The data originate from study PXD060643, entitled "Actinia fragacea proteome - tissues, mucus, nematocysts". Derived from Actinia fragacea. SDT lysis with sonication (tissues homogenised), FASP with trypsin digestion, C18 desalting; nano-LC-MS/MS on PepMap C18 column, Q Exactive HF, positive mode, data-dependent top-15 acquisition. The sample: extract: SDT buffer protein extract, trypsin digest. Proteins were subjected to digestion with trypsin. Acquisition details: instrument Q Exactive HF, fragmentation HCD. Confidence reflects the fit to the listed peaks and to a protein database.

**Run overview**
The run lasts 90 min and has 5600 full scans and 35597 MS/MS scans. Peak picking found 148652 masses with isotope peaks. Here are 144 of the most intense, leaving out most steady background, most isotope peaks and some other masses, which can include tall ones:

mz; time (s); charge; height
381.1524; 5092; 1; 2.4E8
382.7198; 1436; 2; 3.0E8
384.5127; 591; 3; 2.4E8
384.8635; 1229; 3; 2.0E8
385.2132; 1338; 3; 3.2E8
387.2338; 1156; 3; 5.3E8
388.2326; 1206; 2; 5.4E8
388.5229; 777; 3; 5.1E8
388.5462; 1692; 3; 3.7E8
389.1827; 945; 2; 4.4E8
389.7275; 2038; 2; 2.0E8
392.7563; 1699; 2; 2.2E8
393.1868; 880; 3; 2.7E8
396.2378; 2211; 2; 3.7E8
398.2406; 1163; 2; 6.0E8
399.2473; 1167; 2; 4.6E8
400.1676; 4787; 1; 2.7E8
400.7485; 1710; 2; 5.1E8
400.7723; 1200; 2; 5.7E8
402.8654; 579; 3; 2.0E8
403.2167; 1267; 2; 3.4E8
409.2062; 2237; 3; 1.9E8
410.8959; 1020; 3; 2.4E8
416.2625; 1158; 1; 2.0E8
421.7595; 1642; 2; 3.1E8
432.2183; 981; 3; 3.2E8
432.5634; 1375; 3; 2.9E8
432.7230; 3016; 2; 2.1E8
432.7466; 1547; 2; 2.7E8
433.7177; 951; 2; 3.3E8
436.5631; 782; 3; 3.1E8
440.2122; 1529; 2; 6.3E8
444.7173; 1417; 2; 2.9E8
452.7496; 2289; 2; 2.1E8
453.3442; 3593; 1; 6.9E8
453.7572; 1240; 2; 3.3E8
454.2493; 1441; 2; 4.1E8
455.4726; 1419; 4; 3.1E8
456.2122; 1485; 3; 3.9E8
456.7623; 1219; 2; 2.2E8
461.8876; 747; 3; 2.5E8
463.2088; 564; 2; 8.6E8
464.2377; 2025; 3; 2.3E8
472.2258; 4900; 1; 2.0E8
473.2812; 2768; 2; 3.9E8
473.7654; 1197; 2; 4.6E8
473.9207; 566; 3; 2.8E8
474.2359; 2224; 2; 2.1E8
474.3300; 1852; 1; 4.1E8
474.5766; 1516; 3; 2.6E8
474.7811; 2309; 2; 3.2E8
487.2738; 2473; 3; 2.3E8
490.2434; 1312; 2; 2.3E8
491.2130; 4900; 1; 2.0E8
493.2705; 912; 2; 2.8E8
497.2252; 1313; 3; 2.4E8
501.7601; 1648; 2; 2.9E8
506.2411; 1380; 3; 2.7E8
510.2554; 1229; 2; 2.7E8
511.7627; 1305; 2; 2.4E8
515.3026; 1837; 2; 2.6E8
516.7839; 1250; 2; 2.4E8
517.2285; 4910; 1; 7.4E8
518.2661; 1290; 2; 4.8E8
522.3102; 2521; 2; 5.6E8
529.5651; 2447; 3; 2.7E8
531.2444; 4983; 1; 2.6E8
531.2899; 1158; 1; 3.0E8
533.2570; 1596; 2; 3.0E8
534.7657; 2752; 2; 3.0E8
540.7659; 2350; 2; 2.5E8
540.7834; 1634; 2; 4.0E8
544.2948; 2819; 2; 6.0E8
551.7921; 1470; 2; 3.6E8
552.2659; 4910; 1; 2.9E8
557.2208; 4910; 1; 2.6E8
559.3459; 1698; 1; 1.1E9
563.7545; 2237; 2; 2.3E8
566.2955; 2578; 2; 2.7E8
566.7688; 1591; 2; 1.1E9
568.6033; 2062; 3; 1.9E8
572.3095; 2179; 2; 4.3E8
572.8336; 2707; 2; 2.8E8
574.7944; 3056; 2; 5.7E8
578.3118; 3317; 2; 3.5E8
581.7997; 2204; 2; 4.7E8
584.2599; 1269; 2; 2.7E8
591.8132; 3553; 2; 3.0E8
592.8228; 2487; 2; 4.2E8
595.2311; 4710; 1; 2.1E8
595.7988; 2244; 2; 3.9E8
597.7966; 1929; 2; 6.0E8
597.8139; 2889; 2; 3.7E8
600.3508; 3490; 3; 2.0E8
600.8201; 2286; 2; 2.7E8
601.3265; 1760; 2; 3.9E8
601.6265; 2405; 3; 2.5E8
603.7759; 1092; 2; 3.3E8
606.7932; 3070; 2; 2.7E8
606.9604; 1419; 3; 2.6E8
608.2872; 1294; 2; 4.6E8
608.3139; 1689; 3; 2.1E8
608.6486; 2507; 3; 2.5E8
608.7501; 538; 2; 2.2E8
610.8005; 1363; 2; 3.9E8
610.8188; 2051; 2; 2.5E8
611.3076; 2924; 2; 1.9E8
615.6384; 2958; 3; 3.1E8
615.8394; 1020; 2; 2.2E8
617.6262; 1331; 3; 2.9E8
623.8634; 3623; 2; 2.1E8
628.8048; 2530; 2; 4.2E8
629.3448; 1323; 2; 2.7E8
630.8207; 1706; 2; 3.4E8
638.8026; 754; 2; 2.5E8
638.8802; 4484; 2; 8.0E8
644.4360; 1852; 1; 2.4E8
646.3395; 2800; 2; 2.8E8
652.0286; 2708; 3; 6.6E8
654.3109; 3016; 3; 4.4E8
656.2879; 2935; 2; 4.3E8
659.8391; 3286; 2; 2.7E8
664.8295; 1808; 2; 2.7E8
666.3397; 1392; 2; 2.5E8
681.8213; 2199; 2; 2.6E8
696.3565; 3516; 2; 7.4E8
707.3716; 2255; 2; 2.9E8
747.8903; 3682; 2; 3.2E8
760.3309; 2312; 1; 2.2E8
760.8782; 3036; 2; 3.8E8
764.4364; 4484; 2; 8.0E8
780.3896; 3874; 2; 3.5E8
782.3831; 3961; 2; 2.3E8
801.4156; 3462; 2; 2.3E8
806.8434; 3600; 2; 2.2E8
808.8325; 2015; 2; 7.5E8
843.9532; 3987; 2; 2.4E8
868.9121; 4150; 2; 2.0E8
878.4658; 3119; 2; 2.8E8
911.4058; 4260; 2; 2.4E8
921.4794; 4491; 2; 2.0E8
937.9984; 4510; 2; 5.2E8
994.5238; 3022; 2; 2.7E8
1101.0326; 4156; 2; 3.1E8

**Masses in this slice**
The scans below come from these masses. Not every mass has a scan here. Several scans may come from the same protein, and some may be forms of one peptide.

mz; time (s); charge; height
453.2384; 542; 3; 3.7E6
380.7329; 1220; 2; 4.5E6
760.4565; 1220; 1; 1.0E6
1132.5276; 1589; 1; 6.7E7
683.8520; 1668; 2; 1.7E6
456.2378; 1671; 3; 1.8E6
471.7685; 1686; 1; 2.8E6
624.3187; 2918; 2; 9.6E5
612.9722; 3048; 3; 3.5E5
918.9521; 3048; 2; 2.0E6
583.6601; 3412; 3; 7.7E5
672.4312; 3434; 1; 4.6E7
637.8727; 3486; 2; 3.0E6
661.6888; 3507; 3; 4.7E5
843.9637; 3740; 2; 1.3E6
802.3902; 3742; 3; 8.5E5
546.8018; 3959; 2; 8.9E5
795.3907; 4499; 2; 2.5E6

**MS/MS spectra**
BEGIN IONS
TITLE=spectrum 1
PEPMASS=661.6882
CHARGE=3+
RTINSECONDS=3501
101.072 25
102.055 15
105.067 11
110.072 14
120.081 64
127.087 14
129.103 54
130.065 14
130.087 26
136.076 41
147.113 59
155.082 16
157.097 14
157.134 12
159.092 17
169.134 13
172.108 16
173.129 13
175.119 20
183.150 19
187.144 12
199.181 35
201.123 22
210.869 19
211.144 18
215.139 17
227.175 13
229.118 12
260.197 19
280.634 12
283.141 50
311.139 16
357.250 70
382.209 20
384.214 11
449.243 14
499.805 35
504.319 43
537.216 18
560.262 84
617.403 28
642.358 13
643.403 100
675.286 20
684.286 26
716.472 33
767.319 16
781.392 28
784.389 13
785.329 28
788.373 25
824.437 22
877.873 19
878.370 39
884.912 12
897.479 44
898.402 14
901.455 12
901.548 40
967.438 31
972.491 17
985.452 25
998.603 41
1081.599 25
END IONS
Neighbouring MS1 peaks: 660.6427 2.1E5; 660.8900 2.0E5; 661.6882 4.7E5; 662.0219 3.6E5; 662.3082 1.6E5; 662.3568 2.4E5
Proposed peptide: GNNNHFTISPGQVIFPIK - 99%
Marked peaks:
101.072  imm. Q
110.072  imm. H
120.081  imm. F
129.103  y1-H2O
130.087  y1-NH3
147.113  y1
260.197  y2
283.141  int. PGQ
357.250  y3
382.209  int. PGQV
449.243  int. FTIS
499.805  y9 2+
504.319  y4
537.216  b5
617.403  y5
642.358  int. PGQVIF
684.286  b6
716.472  y6
767.319  b7-H2O
785.329  b7
901.548  y8
967.438  b9-H2O
985.452  b9
998.603  y9

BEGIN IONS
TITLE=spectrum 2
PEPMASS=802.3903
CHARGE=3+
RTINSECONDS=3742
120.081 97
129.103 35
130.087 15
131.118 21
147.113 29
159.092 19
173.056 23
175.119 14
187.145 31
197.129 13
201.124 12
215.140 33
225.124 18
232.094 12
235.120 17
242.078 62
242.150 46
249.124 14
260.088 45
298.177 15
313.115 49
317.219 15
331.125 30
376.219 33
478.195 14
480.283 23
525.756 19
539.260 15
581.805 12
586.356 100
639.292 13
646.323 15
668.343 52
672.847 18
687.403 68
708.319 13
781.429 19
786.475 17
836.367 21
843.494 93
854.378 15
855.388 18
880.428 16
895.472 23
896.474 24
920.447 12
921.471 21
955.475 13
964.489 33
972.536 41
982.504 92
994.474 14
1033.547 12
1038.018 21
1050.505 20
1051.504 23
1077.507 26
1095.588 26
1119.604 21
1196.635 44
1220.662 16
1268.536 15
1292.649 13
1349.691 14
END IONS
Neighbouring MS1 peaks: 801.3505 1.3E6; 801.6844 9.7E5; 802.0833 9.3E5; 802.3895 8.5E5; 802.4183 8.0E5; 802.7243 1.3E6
Proposed peptide: DGSAFSFTDKETFEGVTPISAAK - 99%
Marked peaks:
120.081  imm. F
129.103  y1-H2O
130.087  y1-NH3
147.113  y1
173.056  b2
201.124  y2-NH3
232.094  a3
242.078  b3-H2O
249.124  int. FT
260.088  b3
298.177  int. VTP
313.115  b4-H2O
331.125  b4
376.219  y4
478.195  b5
586.356  y6
687.403  y7
786.475  y8
843.494  y9
955.475  y18-H2O 2+
964.489  y18 2+
972.536  y10
1038.018  y19 2+
1119.604  y11
1220.662  y12
1268.536  b12-H2O
1349.691  y13
Apparently also in the isolation window: LQPHEFQGGTITISNLGMYGIK, charge 3, m/z 802.08; its peaks: b2 242.150, y3 317.219, y4 480.283, y6 668.343, y7 781.429, b7 880.428, y8 895.472, y9 982.504, b9 994.474, y10 1095.588, y11 1196.635

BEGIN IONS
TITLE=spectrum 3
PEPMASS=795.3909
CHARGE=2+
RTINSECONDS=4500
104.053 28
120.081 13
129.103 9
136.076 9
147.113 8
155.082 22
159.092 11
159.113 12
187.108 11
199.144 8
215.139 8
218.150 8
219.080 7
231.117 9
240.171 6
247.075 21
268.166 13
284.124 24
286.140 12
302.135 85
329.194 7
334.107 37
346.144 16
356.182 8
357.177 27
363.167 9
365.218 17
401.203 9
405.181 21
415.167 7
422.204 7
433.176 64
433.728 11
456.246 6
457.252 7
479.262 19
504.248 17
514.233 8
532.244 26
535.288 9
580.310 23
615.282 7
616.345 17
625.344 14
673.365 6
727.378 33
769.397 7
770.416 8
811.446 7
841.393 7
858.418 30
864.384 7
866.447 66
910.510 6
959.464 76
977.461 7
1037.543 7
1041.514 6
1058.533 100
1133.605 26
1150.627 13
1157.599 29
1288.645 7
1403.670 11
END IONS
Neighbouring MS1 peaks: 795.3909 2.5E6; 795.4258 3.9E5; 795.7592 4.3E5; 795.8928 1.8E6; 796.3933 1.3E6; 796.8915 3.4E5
Proposed peptide: VSDMVVTMFTNFAK - 99%
Marked peaks:
104.053  imm. M
120.081  imm. F
129.103  y1-H2O
147.113  y1
159.113  a2
187.108  b2
199.144  int. VV
218.150  y2
219.080  int. DM-CO
231.117  int. MV
247.075  int. DM
284.124  b3-H2O
302.135  b3
334.107  int. SDM
346.144  int. DMV
363.167  int. FTN
365.218  y3
405.181  a4
415.167  b4-H2O
433.176  b4
479.262  y4
504.248  a5
514.233  b5-H2O
532.244  b5
580.310  y5
727.378  y6
841.393  y7-NH3
858.418  y7
959.464  y8
1041.514  y9-NH3
1058.533  y9
1157.599  y10
1288.645  y11
1403.670  y12

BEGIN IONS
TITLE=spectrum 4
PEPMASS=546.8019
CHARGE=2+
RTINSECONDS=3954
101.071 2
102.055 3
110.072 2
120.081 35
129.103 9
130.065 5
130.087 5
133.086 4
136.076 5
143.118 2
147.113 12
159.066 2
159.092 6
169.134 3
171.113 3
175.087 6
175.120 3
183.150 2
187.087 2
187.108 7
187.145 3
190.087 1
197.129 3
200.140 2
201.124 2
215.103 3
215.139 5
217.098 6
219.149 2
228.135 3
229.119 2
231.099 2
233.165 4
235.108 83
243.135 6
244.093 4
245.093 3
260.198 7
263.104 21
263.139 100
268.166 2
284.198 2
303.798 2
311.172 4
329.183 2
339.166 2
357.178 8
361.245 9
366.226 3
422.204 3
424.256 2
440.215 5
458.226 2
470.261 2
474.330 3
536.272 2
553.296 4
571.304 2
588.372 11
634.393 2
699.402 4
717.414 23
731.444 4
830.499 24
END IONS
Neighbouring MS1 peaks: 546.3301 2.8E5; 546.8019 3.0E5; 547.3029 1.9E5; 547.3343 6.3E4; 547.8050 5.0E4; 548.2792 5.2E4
Proposed peptide: DFLENLTLK - 99%
Marked peaks:
102.055  imm. E
120.081  imm. F
129.103  y1-H2O
130.087  y1-NH3
147.113  y1
187.145  int. LT-CO
197.129  int. LT-H2O
200.140  int. NL-CO
215.139  int. LT
228.135  int. NL
235.108  a2
243.135  int. LE
244.093  int. EN
245.093  b2-H2O
260.198  y2
263.104  b2
311.172  int. NLT-H2O
329.183  int. NLT
339.166  int. LEN-H2O
357.178  int. LEN
361.245  y3
458.226  int. ENLT
470.261  int. LENL
474.330  y4
588.372  y5
699.402  y6-H2O
717.414  y6
830.499  y7

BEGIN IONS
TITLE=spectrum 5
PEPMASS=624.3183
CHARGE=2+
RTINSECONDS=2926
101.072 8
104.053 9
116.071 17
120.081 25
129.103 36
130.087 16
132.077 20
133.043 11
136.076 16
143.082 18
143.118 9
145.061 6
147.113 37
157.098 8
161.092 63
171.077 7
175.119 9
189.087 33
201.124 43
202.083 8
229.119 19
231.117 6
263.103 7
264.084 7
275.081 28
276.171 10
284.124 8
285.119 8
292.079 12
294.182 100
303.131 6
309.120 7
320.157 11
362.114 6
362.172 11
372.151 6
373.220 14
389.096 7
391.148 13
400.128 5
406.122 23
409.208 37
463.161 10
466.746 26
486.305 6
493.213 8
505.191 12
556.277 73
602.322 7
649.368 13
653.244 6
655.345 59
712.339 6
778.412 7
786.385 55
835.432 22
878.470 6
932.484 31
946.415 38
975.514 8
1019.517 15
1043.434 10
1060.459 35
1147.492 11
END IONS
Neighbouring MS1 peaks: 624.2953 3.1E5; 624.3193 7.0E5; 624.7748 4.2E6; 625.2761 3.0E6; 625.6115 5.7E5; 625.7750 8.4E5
Proposed peptide: DISPGEYLPTR - 99%
Marked peaks:
136.076  imm. Y
175.119  y1
201.124  a2
229.119  b2
284.124  int. PGE
373.220  y3
466.746  y8 2+
486.305  y4
649.368  y5
778.412  y6
835.432  y7
932.484  y8
1019.517  y9

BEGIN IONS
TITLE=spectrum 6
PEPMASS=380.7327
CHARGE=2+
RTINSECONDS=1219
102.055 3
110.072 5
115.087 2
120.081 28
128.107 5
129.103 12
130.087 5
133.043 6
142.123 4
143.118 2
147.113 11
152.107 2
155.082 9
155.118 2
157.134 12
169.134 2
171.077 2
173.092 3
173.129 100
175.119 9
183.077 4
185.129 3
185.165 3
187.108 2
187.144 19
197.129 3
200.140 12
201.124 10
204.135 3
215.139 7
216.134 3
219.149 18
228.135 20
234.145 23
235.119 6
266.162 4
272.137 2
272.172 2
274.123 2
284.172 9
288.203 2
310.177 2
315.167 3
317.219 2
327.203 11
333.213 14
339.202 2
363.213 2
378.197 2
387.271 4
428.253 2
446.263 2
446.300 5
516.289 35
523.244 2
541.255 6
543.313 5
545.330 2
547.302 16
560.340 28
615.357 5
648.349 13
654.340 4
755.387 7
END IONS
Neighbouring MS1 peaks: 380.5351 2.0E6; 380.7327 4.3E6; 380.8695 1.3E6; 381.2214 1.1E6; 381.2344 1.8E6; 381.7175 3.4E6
Proposed peptide: SINLVSK - 98%
Marked peaks:
129.103  y1-H2O
130.087  y1-NH3
147.113  y1
173.129  a2
201.124  b2
215.139  y4-NH3 2+
216.134  y2-H2O
234.145  y2
315.167  b3
327.203  int. NLV
333.213  y3
428.253  b4
446.300  y4
543.313  y5-NH3
560.340  y5

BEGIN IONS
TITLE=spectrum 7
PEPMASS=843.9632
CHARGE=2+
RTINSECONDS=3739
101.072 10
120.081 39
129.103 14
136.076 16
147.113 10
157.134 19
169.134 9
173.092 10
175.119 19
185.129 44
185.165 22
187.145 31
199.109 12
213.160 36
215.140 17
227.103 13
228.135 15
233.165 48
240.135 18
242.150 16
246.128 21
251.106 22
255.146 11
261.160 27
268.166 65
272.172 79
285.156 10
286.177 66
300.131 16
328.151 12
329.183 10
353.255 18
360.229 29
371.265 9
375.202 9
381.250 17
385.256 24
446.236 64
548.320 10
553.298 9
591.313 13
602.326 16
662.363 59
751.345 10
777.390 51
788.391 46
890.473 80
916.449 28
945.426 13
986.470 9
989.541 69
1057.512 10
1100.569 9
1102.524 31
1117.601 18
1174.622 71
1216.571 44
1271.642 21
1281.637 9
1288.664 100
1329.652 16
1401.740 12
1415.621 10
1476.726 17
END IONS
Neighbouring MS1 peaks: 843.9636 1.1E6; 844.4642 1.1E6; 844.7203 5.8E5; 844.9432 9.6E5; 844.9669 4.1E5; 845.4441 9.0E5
Proposed peptide: unidentified

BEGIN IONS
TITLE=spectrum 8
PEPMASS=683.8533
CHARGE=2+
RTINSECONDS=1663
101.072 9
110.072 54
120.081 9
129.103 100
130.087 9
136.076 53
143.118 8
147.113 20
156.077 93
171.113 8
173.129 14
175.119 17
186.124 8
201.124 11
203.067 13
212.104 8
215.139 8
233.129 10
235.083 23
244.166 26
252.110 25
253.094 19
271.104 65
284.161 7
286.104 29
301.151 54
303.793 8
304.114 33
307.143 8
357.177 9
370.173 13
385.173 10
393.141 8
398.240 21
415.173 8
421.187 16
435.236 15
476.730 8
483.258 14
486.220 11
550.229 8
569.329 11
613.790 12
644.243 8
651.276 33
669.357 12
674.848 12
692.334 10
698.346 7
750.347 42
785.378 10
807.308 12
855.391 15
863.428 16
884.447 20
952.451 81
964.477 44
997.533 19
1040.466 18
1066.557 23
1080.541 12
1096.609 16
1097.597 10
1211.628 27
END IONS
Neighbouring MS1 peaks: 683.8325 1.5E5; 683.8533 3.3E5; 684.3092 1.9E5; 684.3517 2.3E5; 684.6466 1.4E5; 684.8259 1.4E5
Proposed peptide: KGDPNSVSVLVDH - 99%
Marked peaks:
110.072  imm. H
156.077  y1
186.124  b2
253.094  y2-H2O
271.104  y2
301.151  b3
370.173  y3
483.258  y4
669.357  y6
674.848  prec-H2O 2+
698.346  b7
785.378  b8
884.447  b9
997.533  b10
1066.557  y10
1096.609  b11
1211.628  b12

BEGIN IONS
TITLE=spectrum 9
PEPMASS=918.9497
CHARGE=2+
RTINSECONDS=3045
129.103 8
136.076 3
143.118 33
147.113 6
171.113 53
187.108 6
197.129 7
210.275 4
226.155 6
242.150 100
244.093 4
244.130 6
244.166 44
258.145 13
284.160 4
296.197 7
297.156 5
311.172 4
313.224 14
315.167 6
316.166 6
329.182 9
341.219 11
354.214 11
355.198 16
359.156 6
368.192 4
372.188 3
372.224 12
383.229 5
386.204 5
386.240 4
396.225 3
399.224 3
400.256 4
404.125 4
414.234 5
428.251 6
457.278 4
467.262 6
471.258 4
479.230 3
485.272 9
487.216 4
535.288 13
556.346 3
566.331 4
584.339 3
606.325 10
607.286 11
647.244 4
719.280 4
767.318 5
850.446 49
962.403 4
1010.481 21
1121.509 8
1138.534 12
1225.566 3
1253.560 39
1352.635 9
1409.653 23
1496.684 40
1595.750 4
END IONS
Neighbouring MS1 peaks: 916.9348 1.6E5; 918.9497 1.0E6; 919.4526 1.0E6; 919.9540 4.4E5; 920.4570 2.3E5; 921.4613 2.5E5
Proposed peptide: GIAVSGVDQC[Carbamidomethyl]PFAYQPK - 99%
Marked peaks:
129.103  y1-H2O
136.076  imm. Y
143.118  a2
147.113  y1
171.113  b2
187.108  int. VS
226.155  y2-H2O
242.150  b3
244.093  int. DQ
244.130  int. VSG
244.166  y2
258.145  int. AVS
313.224  a4
315.167  int. AVSG
316.166  int. PFA
341.219  b4
354.214  y3-H2O
355.198  y3-NH3
359.156  int. SGVD
372.224  y3
400.256  a5
404.125  int. DQC[Carbamidomethyl]
428.251  b5
457.278  a6
467.262  b6-H2O
479.230  int. PFAY
485.272  b6
535.288  y4
556.346  a7
566.331  b7-H2O
584.339  b7
606.325  y5
607.286  int. PFAYQ
850.446  y7
1010.481  y8
1121.509  y9-NH3
1138.534  y9
1253.560  y10
1352.635  y11
1409.653  y12
1496.684  y13
1595.750  y14

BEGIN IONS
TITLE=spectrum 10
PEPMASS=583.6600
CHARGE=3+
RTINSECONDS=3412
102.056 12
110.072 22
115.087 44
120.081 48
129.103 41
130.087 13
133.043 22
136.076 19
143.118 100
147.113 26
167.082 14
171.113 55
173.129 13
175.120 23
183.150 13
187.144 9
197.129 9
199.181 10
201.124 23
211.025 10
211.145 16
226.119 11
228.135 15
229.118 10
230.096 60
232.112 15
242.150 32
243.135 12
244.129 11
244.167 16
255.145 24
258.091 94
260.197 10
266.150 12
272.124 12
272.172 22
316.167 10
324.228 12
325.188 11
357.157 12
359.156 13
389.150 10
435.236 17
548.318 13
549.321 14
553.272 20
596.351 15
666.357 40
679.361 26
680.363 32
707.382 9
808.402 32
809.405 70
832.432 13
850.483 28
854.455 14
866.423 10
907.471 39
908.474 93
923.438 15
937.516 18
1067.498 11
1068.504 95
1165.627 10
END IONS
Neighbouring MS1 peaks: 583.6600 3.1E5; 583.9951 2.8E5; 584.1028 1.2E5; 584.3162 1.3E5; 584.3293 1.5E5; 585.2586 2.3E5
Proposed peptide: GIAVSGVDLSPFAYKPK - 90%
Marked peaks:
120.081  imm. F
129.103  y1-H2O
130.087  y1-NH3
136.076  imm. Y
143.118  a2
147.113  y1
171.113  b2
226.119  int. VSG-H2O
242.150  b3
244.129  int. VSG
244.167  y2
272.124  int. GVD
316.167  int. PFA
359.156  int. SGVD
850.483  y7
937.516  y8
1165.627  y10

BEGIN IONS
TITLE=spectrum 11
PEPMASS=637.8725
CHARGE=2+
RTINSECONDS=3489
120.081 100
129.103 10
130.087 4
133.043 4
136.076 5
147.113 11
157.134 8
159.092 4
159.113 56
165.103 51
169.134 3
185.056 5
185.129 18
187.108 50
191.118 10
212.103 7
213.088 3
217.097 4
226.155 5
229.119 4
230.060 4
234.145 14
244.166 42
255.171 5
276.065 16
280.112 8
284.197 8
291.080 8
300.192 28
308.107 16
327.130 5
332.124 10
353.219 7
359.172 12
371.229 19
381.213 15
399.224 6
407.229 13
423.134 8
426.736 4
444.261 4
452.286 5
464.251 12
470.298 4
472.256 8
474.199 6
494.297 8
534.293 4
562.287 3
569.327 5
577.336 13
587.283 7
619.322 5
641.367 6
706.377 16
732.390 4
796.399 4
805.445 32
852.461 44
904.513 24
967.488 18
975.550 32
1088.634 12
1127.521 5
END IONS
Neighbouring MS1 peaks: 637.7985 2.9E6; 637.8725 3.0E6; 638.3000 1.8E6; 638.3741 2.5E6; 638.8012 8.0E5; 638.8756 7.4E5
Proposed peptide: unknown

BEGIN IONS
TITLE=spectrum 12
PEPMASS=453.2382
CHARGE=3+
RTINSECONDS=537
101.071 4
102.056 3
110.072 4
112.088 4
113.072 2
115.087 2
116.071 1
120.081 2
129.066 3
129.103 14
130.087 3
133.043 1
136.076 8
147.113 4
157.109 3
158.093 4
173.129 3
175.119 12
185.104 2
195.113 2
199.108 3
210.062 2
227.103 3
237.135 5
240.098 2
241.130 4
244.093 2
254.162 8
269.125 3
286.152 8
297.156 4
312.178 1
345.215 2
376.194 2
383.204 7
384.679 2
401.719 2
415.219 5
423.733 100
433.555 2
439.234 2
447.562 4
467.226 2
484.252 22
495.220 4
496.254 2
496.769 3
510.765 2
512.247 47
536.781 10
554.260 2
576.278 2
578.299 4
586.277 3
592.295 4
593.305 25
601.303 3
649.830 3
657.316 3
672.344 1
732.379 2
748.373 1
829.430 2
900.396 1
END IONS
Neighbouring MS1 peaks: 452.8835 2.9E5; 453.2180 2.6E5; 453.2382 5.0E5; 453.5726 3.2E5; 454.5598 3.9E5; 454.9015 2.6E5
Proposed peptide: REPEPRPGTYR - 99%
Marked peaks:
102.056  imm. E
112.088  imm. R-NH3
136.076  imm. Y
157.109  y1-H2O
158.093  y1-NH3
175.119  y1
199.108  int. EP-CO
227.103  int. EP
254.162  int. PR
269.125  b2-NH3
286.152  b2
297.156  y5 2+
383.204  b3
415.219  y7-NH3 2+
423.733  y7 2+
439.234  y3
447.562  prec-NH3 3+
484.252  a4
495.220  b4-NH3
496.254  y4
510.765  b9 2+
512.247  b4
536.781  y9 2+
576.278  y5-NH3
592.295  b10 2+
593.305  y5
601.303  y10 2+
672.344  int. PRPGTY
732.379  y6-NH3
748.373  b6-NH3
829.430  y7-NH3

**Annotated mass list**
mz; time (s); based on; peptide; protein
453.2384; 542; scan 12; REPEPRPGTYR; Tight junction protein ZO-1-like isoform X1 (A0A6P8J083)
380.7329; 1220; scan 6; SINLVSK; procollagen-proline 3-dioxygenase (A0A6P8J5V7)
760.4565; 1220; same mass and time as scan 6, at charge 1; SINLVSK; procollagen-proline 3-dioxygenase (A0A6P8J5V7)
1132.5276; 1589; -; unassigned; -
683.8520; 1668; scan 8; KGDPNSVSVLVDH; Tight junction protein ZO-1-like isoform X1 (A0A6P8J083)
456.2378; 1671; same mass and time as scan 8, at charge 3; KGDPNSVSVLVDH; Tight junction protein ZO-1-like isoform X1 (A0A6P8J083)
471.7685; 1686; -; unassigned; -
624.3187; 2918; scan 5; DISPGEYLPTR; Carboxylic ester hydrolase (A0A6P8I7D5)
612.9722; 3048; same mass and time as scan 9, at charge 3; GIAVSGVDQC[Carbamidomethyl]PFAYQPK; Carboxylic ester hydrolase (A0A6P8I7D5)
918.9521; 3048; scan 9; GIAVSGVDQC[Carbamidomethyl]PFAYQPK; Carboxylic ester hydrolase (A0A6P8I7D5)
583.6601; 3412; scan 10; GIAVSGVDLSPFAYKPK; a variant or close relative of Carboxylic ester hydrolase (A0A6P8I7D5)
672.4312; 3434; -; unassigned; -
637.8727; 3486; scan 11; unassigned; -
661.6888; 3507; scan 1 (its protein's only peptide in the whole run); GNNNHFTISPGQVIFPIK; Uncharacterized protein LOC116306284 isoform X1 (A0A6P8IXN3) (rests on one peptide)
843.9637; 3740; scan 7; unassigned; -
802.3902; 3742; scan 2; DGSAFSFTDKETFEGVTPISAAK; procollagen-proline 3-dioxygenase (A0A6P8J5V7)
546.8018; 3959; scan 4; DFLENLTLK; procollagen-proline 3-dioxygenase (A0A6P8J5V7)
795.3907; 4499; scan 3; VSDMVVTMFTNFAK; Carboxylic ester hydrolase (A0A6P8I7D5)

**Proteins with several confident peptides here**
- Scans 2, 4 and 6: 3 peptides of procollagen-proline 3-dioxygenase (LOC116308765, A0A6P8J5V7, Actinia tenebrosa). These scans cover residues 22-30, 354-360 and 490-512 of its 716 residues.
- Scans 3, 5, 9 and 10: 4 peptides of Carboxylic ester hydrolase (LOC116296680, A0A6P8I7D5, Actinia tenebrosa) or of its close relatives.
- Scans 8 and 12: 2 peptides of Tight junction protein ZO-1-like isoform X1 (LOC116307187, A0A6P8J083, Actinia tenebrosa). These scans cover residues 1507-1517 and 1672-1684 of its 1685 residues.